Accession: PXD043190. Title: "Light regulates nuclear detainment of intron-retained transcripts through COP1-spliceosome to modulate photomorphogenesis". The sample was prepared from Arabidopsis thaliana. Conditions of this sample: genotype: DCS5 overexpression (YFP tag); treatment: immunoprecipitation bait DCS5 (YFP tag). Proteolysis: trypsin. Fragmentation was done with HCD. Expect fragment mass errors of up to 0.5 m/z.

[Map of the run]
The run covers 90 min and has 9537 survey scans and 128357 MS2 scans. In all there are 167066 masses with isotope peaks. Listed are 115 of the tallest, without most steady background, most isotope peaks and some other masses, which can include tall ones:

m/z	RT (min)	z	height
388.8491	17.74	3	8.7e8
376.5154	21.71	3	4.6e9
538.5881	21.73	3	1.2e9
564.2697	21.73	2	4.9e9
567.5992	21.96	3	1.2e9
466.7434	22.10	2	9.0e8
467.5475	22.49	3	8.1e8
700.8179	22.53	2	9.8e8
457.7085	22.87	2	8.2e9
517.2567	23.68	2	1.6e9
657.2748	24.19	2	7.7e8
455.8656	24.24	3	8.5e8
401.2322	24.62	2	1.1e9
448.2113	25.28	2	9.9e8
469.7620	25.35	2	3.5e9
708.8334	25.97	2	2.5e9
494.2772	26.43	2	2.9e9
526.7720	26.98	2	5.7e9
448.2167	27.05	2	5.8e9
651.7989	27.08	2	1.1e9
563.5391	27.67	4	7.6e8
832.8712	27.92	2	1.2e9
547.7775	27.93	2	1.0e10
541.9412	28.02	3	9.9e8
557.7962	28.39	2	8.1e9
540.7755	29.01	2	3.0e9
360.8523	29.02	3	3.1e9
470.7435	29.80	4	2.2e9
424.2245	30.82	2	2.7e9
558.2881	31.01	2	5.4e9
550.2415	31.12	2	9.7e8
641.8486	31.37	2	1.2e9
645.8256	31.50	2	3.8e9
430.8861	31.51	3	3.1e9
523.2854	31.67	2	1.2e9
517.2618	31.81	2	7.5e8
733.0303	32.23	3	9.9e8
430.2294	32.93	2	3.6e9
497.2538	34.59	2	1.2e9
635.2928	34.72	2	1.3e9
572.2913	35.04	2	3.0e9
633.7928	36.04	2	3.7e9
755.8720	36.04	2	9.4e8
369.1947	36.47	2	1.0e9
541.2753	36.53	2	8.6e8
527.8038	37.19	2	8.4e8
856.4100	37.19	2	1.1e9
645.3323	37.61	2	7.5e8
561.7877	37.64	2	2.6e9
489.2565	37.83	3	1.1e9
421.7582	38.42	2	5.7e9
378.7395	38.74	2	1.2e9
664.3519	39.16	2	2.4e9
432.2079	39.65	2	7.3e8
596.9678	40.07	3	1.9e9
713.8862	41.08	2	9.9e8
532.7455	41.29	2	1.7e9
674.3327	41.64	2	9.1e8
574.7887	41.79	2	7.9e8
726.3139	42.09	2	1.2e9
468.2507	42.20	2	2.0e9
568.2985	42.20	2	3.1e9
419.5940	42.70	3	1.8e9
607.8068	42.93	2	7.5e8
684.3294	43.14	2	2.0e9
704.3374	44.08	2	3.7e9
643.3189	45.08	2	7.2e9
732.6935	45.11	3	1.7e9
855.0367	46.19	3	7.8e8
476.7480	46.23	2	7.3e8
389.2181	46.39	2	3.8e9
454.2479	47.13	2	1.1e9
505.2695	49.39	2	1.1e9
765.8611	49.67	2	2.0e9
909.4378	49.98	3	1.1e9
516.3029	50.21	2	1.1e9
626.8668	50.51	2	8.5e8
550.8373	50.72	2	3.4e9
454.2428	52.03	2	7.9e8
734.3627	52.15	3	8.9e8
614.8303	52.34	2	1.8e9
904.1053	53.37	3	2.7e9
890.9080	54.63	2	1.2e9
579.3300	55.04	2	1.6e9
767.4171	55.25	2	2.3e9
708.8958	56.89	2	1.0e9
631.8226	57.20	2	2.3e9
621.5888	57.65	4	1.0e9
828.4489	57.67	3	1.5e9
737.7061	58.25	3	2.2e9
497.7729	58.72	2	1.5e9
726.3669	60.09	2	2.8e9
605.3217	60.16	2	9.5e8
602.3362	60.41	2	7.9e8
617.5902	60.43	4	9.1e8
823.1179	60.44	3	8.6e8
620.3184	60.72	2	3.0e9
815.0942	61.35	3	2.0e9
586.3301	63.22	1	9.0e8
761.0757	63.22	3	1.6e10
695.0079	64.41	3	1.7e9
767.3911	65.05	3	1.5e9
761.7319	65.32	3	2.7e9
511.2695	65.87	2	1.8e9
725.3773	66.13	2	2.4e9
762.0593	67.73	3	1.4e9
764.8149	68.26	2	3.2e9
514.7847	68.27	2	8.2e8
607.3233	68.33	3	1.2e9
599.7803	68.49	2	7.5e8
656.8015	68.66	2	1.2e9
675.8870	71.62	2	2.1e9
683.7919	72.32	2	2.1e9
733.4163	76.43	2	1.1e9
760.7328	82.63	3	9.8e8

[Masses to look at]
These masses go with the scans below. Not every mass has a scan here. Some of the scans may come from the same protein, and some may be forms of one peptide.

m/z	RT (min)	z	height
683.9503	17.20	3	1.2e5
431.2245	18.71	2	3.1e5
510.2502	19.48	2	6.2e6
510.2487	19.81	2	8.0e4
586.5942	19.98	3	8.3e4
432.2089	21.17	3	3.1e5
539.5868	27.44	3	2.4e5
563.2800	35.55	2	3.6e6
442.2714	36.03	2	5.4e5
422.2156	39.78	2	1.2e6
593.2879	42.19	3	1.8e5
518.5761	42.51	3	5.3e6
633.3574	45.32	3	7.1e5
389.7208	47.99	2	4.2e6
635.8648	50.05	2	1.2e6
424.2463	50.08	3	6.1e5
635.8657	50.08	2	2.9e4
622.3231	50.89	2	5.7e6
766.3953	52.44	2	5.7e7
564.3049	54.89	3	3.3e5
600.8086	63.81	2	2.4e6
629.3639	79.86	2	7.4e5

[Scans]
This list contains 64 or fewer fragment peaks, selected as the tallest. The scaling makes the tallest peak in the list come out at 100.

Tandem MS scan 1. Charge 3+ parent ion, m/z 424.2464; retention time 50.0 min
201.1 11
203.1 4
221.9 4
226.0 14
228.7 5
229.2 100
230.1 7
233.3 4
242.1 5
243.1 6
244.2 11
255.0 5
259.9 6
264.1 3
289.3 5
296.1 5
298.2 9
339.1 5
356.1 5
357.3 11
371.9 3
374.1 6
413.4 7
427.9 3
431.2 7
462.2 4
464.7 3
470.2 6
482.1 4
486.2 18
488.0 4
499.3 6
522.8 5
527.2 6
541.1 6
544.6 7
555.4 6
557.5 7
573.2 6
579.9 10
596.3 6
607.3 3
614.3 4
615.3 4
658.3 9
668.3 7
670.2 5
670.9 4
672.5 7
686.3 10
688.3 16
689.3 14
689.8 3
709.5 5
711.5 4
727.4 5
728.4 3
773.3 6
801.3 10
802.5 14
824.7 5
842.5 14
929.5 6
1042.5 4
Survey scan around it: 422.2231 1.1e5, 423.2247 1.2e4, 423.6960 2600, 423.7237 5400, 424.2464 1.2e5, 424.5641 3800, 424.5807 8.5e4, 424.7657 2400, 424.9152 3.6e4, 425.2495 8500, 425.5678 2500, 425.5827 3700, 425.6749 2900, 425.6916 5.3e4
Assignment: IDSLDKELKPL
Estimated probability: 99%
Protein: 1,4-alpha-glucan branching enzyme (AT9943_LOCUS18239, A0A7G2F5C1)
Assigned peaks:
357.3	y3
842.5	y7
801.3	b7
298.2	b3-H2O
201.1	a2
229.2	y2 or b2

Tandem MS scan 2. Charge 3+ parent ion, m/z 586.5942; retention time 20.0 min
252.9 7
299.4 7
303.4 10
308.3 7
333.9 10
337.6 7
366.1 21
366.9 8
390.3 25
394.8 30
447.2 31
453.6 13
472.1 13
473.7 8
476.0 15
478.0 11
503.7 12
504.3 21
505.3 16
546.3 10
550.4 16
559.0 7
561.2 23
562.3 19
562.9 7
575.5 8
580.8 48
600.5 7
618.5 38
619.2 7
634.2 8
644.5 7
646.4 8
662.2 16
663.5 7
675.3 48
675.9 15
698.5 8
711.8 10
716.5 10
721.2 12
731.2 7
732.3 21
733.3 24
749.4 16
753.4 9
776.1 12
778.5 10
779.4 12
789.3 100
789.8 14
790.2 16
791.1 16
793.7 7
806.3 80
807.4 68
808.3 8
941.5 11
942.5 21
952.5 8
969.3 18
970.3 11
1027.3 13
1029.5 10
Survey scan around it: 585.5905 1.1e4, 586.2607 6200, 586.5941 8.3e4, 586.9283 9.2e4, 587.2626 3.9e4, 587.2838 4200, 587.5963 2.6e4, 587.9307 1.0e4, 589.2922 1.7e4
Assignment: RGGYGGGGSGYGGGGGGGGSAR
Estimated probability: 99%
Protein: Serine/arginine-rich splicing factor SR34A (SR34A, A2RVS6)
Assigned peaks:
390.3	y4
447.2	y5
504.3	y6
561.2	y7
618.5	y8
675.3	y9
732.3	y10
789.3	y11
952.5	y12
303.4	b7++
662.2	b8
749.4	b9
806.3	b10
969.3	b11
731.2	b9-H2O
675.9	b18-H2O++
394.8	y11++ or b10-H2O++
580.8	precursor-H2O+++
970.3	b11 iso1

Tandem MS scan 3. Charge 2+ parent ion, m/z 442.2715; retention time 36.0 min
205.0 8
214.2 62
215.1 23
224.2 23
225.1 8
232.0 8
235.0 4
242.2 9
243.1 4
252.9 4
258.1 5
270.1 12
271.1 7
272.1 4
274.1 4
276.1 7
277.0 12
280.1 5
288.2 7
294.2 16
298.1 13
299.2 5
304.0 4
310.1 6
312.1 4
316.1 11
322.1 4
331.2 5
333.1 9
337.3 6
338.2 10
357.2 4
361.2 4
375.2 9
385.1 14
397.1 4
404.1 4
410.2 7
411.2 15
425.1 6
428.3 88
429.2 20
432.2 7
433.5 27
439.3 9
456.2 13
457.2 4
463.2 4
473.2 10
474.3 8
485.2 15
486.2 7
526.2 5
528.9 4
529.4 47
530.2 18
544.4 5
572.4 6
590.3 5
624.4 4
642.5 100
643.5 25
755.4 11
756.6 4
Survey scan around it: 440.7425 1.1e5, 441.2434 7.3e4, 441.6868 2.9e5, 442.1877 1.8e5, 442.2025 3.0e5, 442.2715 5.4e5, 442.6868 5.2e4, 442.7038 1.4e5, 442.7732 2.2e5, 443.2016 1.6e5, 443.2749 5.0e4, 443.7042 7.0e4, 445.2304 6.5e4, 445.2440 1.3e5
Assignment: QIITPVGR
Estimated probability: 99%
Protein: Arginyl-tRNA--protein transferase 1 (ATE1, Q9ZT48)
Assigned peaks:
331.2	y3
428.3	y4
529.4	y5
642.5	y6
755.4	y7
242.2	b2
456.2	b4
224.2	b2-H2O
337.3	b3-H2O
338.2	b3-NH3
439.3	b4-NH3
214.2	a2
433.5	precursor-H2O++
429.2	y4 iso1
457.2	b4 iso1
530.2	y5 iso1
643.5	y6 iso1
756.6	y7 iso1

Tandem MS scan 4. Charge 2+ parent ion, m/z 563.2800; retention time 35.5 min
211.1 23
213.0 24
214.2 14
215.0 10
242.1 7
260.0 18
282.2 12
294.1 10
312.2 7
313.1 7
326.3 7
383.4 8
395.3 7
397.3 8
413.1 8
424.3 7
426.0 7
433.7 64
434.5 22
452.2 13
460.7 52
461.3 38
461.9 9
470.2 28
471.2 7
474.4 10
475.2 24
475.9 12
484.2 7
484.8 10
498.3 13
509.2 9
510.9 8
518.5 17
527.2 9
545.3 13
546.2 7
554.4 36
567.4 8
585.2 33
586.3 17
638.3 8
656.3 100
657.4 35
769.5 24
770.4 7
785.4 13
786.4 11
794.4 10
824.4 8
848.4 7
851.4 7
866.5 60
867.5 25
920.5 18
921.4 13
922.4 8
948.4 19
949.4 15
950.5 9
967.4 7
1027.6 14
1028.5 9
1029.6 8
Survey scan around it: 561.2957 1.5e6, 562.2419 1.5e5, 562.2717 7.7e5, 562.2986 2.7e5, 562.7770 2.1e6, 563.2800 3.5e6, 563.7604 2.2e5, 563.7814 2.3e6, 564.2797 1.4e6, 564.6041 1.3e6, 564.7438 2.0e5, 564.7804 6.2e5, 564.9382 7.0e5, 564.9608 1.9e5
Assignment: unidentified

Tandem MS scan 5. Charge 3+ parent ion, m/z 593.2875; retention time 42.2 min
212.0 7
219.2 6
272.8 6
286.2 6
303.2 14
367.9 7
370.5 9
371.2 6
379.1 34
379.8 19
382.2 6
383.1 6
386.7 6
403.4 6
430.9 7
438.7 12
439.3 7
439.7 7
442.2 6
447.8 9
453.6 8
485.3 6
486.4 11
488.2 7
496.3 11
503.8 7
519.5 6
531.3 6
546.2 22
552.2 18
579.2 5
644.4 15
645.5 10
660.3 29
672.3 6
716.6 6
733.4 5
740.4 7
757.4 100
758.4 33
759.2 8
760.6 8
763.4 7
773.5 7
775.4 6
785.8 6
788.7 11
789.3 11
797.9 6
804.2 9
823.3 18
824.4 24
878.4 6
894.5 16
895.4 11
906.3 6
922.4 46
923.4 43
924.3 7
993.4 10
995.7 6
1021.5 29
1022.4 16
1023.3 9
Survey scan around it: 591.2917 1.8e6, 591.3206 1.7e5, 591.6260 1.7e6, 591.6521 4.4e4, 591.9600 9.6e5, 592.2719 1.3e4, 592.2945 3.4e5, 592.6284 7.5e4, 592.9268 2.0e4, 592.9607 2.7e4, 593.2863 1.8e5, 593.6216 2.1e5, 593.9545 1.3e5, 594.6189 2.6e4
Assignment: DSFSDRDVVPNGNISR
Estimated probability: 99%
Protein: Arginyl-tRNA--protein transferase 1 (ATE1, Q9ZT48)
Assigned peaks:
546.2	y5
660.3	y6
757.4	y7
379.1	y7++
788.7	y14++
552.2	b5
823.3	b7
922.4	b8
1021.5	b9
740.4	y7-NH3
758.4	y7 iso1
1022.4	b9 iso1

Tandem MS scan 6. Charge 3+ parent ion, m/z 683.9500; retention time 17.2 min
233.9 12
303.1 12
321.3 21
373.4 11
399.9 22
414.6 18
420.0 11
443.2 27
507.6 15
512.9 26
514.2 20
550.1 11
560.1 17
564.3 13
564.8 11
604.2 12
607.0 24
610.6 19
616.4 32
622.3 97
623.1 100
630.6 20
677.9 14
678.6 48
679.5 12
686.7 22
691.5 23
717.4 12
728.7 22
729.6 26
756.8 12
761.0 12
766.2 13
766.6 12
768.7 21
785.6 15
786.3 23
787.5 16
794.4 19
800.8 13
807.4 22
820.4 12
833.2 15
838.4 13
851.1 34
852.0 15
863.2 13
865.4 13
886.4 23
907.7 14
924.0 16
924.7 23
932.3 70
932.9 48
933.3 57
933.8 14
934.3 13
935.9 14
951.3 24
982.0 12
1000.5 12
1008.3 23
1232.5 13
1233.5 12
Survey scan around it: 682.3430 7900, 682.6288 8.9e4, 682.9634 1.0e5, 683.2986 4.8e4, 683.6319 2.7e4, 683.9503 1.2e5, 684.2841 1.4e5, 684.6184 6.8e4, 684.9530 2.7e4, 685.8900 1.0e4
Assignment: SVYEDHSSHGNASDENSSK
Estimated probability: 99%
Protein: DExH-box ATP-dependent RNA helicase DExH11 (SKI2, F4JAA5)
Assigned peaks:
233.9	y2
564.3	y5
766.2	y7
951.3	y9
1008.3	y10
1232.5	y12
728.7	y14++
786.3	y15++
851.1	y16++
932.3	y17++
622.3	y17+++
982.0	y18++
550.1	b10++
686.7	b13++
865.4	b16++
303.1	y3-H2O
1233.5	y12 iso1

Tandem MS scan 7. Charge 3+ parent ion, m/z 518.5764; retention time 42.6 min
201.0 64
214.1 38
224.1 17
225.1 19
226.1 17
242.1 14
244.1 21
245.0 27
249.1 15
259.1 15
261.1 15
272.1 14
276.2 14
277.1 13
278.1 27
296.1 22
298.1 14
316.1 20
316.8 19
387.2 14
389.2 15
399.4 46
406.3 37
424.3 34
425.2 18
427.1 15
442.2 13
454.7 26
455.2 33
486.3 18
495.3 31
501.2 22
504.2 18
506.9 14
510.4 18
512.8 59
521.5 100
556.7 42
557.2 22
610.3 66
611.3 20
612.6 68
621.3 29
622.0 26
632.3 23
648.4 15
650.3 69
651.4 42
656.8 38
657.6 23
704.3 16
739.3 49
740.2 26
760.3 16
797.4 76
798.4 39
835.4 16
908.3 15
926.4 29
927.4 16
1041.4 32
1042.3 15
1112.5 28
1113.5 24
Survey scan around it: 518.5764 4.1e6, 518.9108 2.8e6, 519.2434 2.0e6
Assignment: QLAEADEFEDKMK
Estimated probability: 99%
Protein: Heat shock 70 kDa protein 1 (HSP70-1, P22953) (or a close relative)
Assigned peaks:
278.1	y2
406.3	y3
650.3	y5
797.4	y6
399.4	y6++
926.4	y7
1041.4	y8
521.5	y8++
1112.5	y9
556.7	y9++
621.3	y10++
656.8	y11++
242.1	b2
442.2	b4
389.2	y3-NH3
504.2	y4-NH3
224.1	b2-H2O
225.1	b2-NH3
296.1	b3-NH3
424.3	b4-H2O
495.3	b5-H2O
610.3	b6-H2O
214.1	a2
261.1	y2-NH3 or y4++
704.3	b12++ or y12-H2O++
512.8	precursor-H2O+++
611.3	b6-H2O iso1
798.4	y6 iso1
927.4	y7 iso1
1042.3	y8 iso1
1113.5	y9 iso1

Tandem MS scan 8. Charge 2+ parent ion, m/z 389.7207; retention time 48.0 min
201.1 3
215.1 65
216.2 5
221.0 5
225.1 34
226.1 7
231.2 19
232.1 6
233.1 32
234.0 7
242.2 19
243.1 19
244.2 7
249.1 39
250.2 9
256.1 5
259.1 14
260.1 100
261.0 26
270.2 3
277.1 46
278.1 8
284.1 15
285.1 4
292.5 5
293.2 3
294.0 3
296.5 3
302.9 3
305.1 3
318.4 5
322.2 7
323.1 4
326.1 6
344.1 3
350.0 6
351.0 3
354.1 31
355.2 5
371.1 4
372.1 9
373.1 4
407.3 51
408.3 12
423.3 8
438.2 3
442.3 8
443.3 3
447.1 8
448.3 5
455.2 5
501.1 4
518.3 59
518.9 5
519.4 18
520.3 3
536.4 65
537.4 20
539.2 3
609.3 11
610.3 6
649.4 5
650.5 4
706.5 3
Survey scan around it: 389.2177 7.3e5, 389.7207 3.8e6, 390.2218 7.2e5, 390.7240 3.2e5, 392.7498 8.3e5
Assignment: no reliable match

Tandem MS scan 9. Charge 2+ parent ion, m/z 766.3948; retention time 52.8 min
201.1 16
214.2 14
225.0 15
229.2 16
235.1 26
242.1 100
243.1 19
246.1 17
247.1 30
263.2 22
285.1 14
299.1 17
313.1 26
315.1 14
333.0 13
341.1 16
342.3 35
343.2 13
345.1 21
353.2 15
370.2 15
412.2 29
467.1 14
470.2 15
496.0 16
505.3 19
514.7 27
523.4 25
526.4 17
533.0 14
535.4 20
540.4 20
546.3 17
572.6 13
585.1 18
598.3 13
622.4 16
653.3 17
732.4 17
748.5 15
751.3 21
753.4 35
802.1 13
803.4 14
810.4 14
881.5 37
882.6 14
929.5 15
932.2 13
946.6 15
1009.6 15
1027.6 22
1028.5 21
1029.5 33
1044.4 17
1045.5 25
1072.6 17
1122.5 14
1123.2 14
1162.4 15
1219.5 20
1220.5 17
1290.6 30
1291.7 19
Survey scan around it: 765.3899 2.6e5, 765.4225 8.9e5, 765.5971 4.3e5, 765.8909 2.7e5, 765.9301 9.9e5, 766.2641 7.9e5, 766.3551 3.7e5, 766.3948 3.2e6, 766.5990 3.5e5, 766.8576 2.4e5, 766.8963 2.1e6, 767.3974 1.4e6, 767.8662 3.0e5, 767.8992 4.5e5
Assignment: IQAGPADKPMIYVE
Estimated probability: 99%
Protein: Heat shock 70 kDa protein 1 (HSP70-1, P22953)
Assigned peaks:
247.1	y2
523.4	y4
751.3	y6
1219.5	y11
1290.6	y12
242.1	b2
313.1	b3
370.2	b4
467.1	b5
653.3	b7
1009.6	b10
1122.5	b11
225.0	b2-NH3
353.2	b4-NH3
214.2	a2
342.3	a4
753.4	a8
505.3	b10++ or y4-H2O
1220.5	y11 iso1
1291.7	y12 iso1

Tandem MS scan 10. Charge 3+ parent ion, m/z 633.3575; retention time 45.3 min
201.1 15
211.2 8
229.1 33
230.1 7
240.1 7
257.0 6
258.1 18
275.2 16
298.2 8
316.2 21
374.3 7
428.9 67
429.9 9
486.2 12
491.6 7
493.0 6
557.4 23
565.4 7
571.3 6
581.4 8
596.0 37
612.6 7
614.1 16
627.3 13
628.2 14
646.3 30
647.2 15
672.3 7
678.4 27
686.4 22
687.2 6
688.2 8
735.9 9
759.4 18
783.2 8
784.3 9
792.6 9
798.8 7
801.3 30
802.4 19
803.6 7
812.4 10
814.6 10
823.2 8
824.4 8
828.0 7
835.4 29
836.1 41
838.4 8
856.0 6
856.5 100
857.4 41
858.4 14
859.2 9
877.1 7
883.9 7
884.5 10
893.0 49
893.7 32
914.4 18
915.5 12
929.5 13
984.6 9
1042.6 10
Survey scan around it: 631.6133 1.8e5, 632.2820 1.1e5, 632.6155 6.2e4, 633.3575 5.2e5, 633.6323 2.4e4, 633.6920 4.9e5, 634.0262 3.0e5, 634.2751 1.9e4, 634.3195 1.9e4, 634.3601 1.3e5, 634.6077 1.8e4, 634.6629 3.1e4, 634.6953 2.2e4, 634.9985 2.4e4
Assignment: IDSLDKELKPLGNTVQK
Estimated probability: 99%
Protein: 1,4-alpha-glucan branching enzyme (AT9943_LOCUS18239, A0A7G2F5C1)
Assigned peaks:
275.2	y2
374.3	y3
646.3	y6
759.4	y7
856.5	y8
428.9	y8++
984.6	y9
493.0	y9++
614.1	y11++
678.4	y12++
735.9	y13++
835.4	y15++
557.4	y15+++
893.0	y16++
596.0	y16+++
229.1	b2
316.2	b3
672.3	b6
801.3	b7
914.4	b8
1042.6	b9
812.4	b15++
257.0	y2-H2O
258.1	y2-NH3
571.3	y5-H2O
883.9	y16-H2O++
298.2	b3-H2O
784.3	b7-NH3
201.1	a2
647.2	y6 iso1
802.4	b7 iso1
857.4	y8 iso1
915.5	b8 iso1

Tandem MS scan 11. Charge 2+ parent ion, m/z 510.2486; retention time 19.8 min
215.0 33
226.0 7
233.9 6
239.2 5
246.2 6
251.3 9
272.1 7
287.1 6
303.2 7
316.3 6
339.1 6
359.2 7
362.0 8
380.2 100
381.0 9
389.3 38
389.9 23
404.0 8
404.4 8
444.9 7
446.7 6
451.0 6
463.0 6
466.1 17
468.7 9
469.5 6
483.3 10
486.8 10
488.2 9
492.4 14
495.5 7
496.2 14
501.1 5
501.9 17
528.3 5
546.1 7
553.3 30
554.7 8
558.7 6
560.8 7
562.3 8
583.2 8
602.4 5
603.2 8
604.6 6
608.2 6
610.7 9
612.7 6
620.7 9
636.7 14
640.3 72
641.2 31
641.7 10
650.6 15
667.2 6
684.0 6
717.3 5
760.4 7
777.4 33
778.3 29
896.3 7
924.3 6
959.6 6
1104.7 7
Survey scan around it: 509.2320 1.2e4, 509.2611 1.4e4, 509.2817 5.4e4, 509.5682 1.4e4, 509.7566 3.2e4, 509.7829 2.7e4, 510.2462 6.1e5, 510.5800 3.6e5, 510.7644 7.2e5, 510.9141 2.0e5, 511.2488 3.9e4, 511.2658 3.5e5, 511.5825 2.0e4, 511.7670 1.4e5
Assignment: EIHSSYAGR
Estimated probability: 99%
Protein: Translation initiation factor eIF2B subunit epsilon (At2g34970, O64760)
Assigned peaks:
303.2	y3
553.3	y5
640.3	y6
777.4	y7
389.3	y7++
380.2	b3
717.3	b6
641.2	y6 iso1

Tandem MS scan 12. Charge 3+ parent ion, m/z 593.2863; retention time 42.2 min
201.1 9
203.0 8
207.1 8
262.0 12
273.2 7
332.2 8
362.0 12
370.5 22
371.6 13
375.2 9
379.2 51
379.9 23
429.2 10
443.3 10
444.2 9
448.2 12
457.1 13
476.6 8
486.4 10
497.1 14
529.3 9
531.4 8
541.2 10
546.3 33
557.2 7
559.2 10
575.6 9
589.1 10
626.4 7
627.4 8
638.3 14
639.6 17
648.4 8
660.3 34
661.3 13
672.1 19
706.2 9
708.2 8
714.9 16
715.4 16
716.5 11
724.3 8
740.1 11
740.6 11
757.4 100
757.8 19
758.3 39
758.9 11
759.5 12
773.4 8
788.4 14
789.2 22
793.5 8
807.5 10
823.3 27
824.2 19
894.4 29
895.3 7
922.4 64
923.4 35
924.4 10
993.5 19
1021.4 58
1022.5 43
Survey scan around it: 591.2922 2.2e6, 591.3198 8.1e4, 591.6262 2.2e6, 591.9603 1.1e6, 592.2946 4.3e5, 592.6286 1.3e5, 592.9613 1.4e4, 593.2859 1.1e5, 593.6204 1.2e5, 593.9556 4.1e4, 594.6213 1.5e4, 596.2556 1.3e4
Same precursor as scan 5 and at about the same time. The peaks in common include scan 5's b7, b8, b9, y5, y6, y7, y7++ and y14++.
Assignment: DSFSDRDVVPNGNISR
Estimated probability: 99%
Protein: Arginyl-tRNA--protein transferase 1 (ATE1, Q9ZT48)
Assigned peaks:
375.2	y3
546.3	y5
660.3	y6
757.4	y7
379.2	y7++
429.2	y8++
714.9	y13++
788.4	y14++
203.0	b2
708.2	b6
823.3	b7
922.4	b8
1021.4	b9
529.3	y5-NH3
793.5	b15-H2O++
661.3	y6 iso1
923.4	b8 iso1
1022.5	b9 iso1

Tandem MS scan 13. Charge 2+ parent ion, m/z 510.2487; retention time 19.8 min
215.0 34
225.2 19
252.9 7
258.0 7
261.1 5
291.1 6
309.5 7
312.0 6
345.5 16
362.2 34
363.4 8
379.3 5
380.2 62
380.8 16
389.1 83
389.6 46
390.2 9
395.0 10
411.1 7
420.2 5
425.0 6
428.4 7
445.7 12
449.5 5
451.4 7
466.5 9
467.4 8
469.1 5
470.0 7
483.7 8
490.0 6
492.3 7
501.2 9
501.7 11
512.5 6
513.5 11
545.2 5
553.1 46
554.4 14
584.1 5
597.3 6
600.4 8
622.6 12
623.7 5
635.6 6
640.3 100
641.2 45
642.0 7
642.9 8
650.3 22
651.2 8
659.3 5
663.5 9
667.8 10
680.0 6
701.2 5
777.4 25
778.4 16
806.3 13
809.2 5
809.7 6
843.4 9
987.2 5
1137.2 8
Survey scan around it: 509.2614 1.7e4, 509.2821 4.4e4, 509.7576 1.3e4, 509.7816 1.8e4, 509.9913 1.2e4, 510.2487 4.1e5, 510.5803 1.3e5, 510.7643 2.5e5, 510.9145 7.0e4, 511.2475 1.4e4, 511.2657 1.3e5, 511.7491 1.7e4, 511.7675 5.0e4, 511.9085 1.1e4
The same precursor as scan 11 and at about the same time. Shared peaks include that scan's b3, y5, y6, y7 and y7++.
Assignment: EIHSSYAGR
Estimated probability: 99%
Protein: Translation initiation factor eIF2B subunit epsilon (At2g34970, O64760)
Assigned peaks:
553.1	y5
640.3	y6
777.4	y7
389.1	y7++
445.7	y8++
380.2	b3
362.2	b3-H2O
215.0	a2
501.2	precursor-H2O++
641.2	y6 iso1
778.4	y7 iso1

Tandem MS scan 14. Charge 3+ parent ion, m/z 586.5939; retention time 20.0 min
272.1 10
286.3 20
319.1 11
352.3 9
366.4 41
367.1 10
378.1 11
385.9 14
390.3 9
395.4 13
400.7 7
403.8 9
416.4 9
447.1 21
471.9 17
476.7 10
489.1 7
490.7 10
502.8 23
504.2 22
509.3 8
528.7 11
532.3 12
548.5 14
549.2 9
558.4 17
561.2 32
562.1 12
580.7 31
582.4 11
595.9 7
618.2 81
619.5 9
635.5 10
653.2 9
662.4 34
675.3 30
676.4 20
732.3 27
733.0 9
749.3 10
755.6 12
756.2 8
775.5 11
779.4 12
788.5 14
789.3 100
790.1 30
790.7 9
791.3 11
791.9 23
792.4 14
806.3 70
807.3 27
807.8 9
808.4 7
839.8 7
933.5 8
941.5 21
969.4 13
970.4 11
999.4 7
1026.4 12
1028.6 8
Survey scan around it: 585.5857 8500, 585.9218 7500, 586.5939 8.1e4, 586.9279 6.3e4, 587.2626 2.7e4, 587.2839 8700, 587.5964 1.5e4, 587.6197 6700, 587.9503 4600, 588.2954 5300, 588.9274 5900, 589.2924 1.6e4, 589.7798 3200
Same precursor as scan 2 and at about the same time. The peaks in common include that scan's y4, y5, y6, y7, y8, y9, y10 and y11.
Assignment: RGGYGGGGSGYGGGGGGGGSAR
Estimated probability: 99%
Protein: Serine/arginine-rich splicing factor SR34A (SR34A, A2RVS6)
Assigned peaks:
390.3	y4
447.1	y5
504.2	y6
561.2	y7
618.2	y8
675.3	y9
732.3	y10
789.3	y11
395.4	y11++
549.2	y14++
662.4	b8
749.3	b9
806.3	b10
403.8	b10++
969.4	b11
1026.4	b12
792.4	b21++ or y21-H2O++
580.7	precursor-H2O+++
562.1	y7 iso1
790.1	y11 iso1
807.3	b10 iso1

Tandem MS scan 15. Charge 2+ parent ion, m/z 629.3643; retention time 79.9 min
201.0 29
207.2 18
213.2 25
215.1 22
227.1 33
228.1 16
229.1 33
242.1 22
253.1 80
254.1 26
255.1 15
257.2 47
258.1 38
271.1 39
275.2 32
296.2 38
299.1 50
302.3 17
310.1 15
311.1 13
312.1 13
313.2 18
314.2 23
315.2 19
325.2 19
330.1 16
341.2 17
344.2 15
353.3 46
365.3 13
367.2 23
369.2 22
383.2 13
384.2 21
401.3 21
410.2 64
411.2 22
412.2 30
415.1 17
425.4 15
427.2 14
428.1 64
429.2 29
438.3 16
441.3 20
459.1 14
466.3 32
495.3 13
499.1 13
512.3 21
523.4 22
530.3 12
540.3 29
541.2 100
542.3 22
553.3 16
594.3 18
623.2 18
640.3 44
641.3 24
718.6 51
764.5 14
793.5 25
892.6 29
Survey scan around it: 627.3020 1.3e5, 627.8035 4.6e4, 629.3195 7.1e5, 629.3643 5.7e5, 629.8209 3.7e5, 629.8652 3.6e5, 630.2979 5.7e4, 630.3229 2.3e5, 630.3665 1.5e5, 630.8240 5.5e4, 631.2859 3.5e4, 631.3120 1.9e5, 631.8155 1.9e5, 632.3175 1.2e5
Assignment: AGAVLQPGVVLSF
Estimated probability: 35%
Protein: Translation initiation factor eIF2B subunit epsilon (At2g34970, O64760), if the peptide is right
Assigned peaks:
253.1	y2
718.6	y7
299.1	b4
412.2	b5
540.3	b6
793.5	b9
892.6	b10
271.1	a4
384.2	a5

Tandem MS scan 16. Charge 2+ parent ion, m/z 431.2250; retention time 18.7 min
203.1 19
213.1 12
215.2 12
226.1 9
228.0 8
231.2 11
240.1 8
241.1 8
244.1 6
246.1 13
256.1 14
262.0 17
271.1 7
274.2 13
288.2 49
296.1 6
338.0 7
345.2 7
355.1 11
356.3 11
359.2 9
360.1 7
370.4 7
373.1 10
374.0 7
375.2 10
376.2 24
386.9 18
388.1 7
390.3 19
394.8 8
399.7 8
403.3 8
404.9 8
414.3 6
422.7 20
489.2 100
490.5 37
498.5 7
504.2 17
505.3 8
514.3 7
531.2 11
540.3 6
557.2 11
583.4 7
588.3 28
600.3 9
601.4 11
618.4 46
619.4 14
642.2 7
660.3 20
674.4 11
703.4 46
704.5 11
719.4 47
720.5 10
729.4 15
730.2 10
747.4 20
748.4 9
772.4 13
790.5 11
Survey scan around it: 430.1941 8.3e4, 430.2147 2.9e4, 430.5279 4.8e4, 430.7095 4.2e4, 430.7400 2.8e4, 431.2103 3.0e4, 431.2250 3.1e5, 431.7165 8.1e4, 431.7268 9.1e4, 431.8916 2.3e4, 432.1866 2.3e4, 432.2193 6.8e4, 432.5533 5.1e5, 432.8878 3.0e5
Assignment: ASDVVQSR
Estimated probability: 99%
Protein: Translation initiation factor eIF2B subunit epsilon (At2g34970, O64760)
Assigned peaks:
262.0	y2
390.3	y3
489.2	y4
588.3	y5
703.4	y6
790.5	y7
274.2	b3
373.1	b4
600.3	b6
244.1	y2-H2O
772.4	y7-H2O
256.1	b3-H2O
355.1	b4-H2O
583.4	b6-NH3
246.1	a3
345.2	a4
704.5	y6 iso1

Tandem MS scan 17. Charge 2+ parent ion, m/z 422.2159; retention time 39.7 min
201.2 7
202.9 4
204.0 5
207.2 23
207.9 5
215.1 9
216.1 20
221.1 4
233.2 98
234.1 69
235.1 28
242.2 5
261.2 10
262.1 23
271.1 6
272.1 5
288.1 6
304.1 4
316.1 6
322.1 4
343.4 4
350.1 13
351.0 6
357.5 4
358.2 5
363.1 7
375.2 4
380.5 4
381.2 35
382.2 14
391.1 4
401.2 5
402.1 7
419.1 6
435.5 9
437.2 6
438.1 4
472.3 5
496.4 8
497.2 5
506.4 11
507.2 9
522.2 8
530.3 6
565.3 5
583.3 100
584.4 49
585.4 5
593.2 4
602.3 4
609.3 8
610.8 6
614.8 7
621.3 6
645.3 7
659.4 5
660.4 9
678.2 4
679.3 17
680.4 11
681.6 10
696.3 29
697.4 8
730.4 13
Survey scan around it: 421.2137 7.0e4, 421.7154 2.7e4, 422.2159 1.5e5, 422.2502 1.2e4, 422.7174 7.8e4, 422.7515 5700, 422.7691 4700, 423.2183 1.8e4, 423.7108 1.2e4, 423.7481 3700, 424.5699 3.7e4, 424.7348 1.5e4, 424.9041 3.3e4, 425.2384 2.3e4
Assignment: FISDFSK
Estimated probability: 99%
Protein: Phosphoethanolamine N-methyltransferase 1 (NMT1, Q9FR44) (or a close relative)
Assigned peaks:
381.2	y3
496.4	y4
583.3	y5
696.3	y6
261.2	b2
216.1	y2-H2O
565.3	y5-H2O
233.2	a2
679.3	b6-H2O or y6-NH3
584.4	y5 iso1

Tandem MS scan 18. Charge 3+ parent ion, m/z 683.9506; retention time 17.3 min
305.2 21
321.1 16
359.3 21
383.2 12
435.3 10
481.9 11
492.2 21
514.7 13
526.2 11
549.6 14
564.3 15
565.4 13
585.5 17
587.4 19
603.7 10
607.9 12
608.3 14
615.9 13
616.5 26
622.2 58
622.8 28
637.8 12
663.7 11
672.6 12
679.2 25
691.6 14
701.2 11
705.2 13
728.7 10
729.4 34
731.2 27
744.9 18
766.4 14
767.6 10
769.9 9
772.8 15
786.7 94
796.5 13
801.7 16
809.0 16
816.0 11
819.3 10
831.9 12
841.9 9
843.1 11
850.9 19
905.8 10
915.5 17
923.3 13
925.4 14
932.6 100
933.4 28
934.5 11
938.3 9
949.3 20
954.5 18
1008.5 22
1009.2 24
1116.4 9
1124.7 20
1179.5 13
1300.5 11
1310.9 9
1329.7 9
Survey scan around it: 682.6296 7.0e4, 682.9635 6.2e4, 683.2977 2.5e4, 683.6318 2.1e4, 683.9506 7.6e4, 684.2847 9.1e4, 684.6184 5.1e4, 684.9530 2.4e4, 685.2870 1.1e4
Same precursor as scan 6 and at about the same time. Shared peaks include scan 6's y7, y10, y14++, y15++, y16++, y17++ and y17+++.
Assignment: SVYEDHSSHGNASDENSSK
Estimated probability: 99%
Protein: DExH-box ATP-dependent RNA helicase DExH11 (SKI2, F4JAA5)
Assigned peaks:
321.1	y3
435.3	y4
679.2	y6
766.4	y7
1008.5	y10
728.7	y14++
786.7	y15++
850.9	y16++
932.6	y17++
622.2	y17+++
731.2	b6
819.3	y8-H2O
564.3	y5 or y11-H2O++

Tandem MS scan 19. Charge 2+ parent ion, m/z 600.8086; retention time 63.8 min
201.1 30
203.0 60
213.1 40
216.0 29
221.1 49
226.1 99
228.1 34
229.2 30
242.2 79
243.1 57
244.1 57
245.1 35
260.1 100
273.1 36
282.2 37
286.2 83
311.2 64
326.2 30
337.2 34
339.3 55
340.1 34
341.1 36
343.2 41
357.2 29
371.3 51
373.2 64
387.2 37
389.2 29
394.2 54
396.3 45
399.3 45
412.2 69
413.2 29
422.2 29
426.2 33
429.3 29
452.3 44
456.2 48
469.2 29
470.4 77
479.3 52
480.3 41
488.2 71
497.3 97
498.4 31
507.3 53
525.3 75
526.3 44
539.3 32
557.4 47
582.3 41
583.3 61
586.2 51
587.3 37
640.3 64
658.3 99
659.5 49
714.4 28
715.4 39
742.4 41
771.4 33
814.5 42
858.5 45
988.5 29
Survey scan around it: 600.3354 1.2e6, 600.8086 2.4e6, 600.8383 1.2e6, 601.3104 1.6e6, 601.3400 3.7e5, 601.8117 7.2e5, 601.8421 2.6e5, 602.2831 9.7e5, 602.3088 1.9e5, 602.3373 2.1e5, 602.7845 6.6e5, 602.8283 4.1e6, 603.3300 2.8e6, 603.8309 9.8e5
Assignment: GEGPAIGIDLGTT
Estimated probability: 98%
Protein: Heat shock 70 kDa protein 1 (HSP70-1, P22953) (or a close relative)
Assigned peaks:
221.1	y2
341.1	b4
412.2	b5
525.3	b6
582.3	b7
226.1	b3-H2O
394.2	b5-H2O
216.0	a3

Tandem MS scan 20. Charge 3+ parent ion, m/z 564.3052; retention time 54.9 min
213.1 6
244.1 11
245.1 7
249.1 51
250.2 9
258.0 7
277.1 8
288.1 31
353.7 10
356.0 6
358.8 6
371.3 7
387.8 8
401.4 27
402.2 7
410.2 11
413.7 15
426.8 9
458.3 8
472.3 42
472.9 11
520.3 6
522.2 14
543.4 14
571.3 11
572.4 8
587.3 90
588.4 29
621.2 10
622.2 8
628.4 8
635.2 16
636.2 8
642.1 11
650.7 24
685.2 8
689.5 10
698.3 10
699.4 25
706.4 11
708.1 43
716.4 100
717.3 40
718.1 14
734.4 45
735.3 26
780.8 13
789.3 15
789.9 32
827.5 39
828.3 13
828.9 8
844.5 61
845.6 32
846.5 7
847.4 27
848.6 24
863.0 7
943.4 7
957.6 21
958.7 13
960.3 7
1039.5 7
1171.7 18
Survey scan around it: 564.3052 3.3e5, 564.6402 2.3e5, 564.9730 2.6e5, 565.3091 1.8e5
Assignment: LYDKDVLQEDAILR
Estimated probability: 99%
Protein: Translation initiation factor eIF2B subunit epsilon (At2g34970, O64760)
Assigned peaks:
288.1	y2
401.4	y3
472.3	y4
587.3	y5
716.4	y6
844.5	y7
957.6	y8
1171.7	y10
650.7	y11++
708.1	y12++
789.3	y13++
277.1	b2
520.3	b4
635.2	b5
734.4	b6
847.4	b7
698.3	y6-H2O
413.7	y7-H2O++
1039.5	y9-NH3
249.1	a2
706.4	a6
402.2	y3 iso1
588.4	y5 iso1
636.2	b5 iso1
717.3	y6 iso1
735.3	b6 iso1
845.6	y7 iso1
958.7	y8 iso1

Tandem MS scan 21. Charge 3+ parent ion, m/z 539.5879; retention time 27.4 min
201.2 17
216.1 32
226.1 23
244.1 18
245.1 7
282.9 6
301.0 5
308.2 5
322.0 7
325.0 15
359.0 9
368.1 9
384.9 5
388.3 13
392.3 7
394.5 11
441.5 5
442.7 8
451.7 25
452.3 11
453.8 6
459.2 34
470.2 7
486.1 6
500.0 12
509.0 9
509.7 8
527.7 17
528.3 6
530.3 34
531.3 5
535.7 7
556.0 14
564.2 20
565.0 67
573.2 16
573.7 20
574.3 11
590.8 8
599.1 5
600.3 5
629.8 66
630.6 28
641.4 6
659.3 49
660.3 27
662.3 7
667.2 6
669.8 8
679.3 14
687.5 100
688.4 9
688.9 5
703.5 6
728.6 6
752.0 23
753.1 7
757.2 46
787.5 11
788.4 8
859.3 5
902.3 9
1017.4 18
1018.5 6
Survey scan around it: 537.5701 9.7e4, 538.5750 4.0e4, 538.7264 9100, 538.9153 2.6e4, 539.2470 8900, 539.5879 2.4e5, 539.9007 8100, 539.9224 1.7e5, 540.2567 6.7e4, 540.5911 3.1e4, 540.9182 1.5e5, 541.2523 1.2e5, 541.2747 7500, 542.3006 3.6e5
Assignment: NEDLQDDKEAANVR
Estimated probability: 99%
Protein: Sister-chromatid cohesion protein 3 (SCC3, O82265)
Assigned peaks:
388.3	y3
459.2	y4
530.3	y5
659.3	y6
787.5	y7
394.5	y7++
902.3	y8
451.7	y8++
1017.4	y9
509.7	y9++
573.7	y10++
629.8	y11++
687.5	y12++
752.0	y13++
244.1	b2
359.0	b3
600.3	b5
641.4	y6-H2O
226.1	b2-H2O
216.1	a2
531.3	y5 iso1
660.3	y6 iso1
1018.5	y9 iso1

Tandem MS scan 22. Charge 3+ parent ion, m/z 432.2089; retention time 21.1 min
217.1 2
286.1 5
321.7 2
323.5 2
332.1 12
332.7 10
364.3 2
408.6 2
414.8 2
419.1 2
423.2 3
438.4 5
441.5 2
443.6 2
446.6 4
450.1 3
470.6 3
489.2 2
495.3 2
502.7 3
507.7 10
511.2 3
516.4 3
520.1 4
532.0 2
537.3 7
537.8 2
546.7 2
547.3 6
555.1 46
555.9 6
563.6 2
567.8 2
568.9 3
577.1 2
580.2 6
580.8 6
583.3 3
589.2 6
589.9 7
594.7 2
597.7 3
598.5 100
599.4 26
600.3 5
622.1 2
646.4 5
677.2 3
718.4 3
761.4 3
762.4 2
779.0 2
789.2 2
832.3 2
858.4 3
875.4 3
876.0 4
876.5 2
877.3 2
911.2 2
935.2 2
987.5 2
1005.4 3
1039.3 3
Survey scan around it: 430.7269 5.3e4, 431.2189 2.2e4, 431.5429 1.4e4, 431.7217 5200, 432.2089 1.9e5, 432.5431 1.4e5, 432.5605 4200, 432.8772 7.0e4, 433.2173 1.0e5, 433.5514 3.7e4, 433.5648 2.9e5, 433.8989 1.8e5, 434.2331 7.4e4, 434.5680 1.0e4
Assignment: VSSENDRGFQR
Estimated probability: 99%
Protein: Phosphoethanolamine N-methyltransferase 1 (NMT1, Q9FR44)
Assigned peaks:
450.1	y3
332.1	y5++
511.2	y8++
555.1	y9++
598.5	y10++
423.2	b8++

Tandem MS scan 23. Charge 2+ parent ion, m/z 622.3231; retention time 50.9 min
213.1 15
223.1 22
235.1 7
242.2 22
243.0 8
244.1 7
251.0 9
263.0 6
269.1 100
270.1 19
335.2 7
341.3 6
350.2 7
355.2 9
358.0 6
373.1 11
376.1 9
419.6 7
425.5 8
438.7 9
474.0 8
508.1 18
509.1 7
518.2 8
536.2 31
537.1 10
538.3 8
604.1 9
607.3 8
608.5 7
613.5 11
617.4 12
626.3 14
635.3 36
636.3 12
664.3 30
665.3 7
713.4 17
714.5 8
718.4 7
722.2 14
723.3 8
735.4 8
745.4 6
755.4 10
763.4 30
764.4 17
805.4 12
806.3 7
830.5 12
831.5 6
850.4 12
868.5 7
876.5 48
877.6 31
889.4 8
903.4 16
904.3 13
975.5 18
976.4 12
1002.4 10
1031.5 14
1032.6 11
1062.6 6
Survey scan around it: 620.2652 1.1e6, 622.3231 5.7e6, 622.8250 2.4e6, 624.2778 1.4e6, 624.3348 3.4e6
Assignment: VLKPGSMYVSY
Estimated probability: 99%
Protein: 24-methylenesterol C-methyltransferase 2 (SMT2, Q39227)
Assigned peaks:
269.1	y2
903.4	y8
1031.5	y9
213.1	b2
341.3	b3
713.4	b7
876.5	b8
438.7	b8++
975.5	b9
1062.6	b10
350.2	y3-H2O
613.5	precursor-H2O++
714.5	b7 iso1
877.6	b8 iso1
976.4	b9 iso1
1032.6	y9 iso1

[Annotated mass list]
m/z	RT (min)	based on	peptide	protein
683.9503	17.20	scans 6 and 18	SVYEDHSSHGNASDENSSK	SKI2
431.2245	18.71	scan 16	ASDVVQSR	Translation initiation factor eIF2B subunit epsilon (O64760)
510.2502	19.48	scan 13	EIHSSYAGR	Translation initiation factor eIF2B subunit epsilon (O64760)
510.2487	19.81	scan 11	EIHSSYAGR	Translation initiation factor eIF2B subunit epsilon (O64760)
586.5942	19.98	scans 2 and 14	RGGYGGGGSGYGGGGGGGGSAR	SR34A
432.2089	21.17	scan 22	VSSENDRGFQR	NMT1
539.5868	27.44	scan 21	NEDLQDDKEAANVR	SCC3
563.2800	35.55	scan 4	unassigned	-
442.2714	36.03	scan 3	QIITPVGR	ATE1
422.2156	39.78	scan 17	FISDFSK	NMT1 (or a close relative)
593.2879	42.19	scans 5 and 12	DSFSDRDVVPNGNISR	ATE1
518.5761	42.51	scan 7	QLAEADEFEDKMK	HSP70-1 (or a close relative)
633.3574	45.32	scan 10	IDSLDKELKPLGNTVQK	1,4-alpha-glucan branching enzyme (A0A7G2F5C1)
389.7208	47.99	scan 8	unassigned	-
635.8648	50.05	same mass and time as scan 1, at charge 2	IDSLDKELKPL	1,4-alpha-glucan branching enzyme (A0A7G2F5C1)
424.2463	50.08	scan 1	IDSLDKELKPL	1,4-alpha-glucan branching enzyme (A0A7G2F5C1)
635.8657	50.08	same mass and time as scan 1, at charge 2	IDSLDKELKPL	1,4-alpha-glucan branching enzyme (A0A7G2F5C1)
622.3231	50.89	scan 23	VLKPGSMYVSY	SMT2
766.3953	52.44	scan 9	IQAGPADKPMIYVE	HSP70-1
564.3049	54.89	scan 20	LYDKDVLQEDAILR	Translation initiation factor eIF2B subunit epsilon (O64760)
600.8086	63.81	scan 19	GEGPAIGIDLGTT	HSP70-1 (or a close relative)
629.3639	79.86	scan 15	AGAVLQPGVVLSF (only a guess)	Translation initiation factor eIF2B subunit epsilon (O64760), if the peptide is right

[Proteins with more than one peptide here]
- Scans 1 and 10: 2 peptides of 1,4-alpha-glucan branching enzyme (AT9943_LOCUS18239, A0A7G2F5C1). These scans cover residues 655-671 of its 724 residues.
- Scans 3, 5 and 12: 2 peptides of Arginyl-tRNA--protein transferase 1 (ATE1, Q9ZT48). These scans cover residues 274-289 and 598-605 of its 632 residues.
- Scans 7, 9 and 19: 3 peptides of Heat shock 70 kDa protein 1 (HSP70-1, P22953). These scans cover residues 5-17, 97-110 and 591-603 of its 651 residues. 2 of the peptides could also come from a close relative.
- Scans 11, 13, 16 and 20: 3 peptides of Translation initiation factor eIF2B subunit epsilon (At2g34970, O64760). These scans cover residues 280-288, 332-339 and 671-684 of its 730 residues. Scan 15 may belong here too.
- Scans 17 and 22: 2 peptides of Phosphoethanolamine N-methyltransferase 1 (NMT1, Q9FR44). These scans cover residues 229-239 and 453-459 of its 491 residues. 1 of the peptides could also come from a close relative.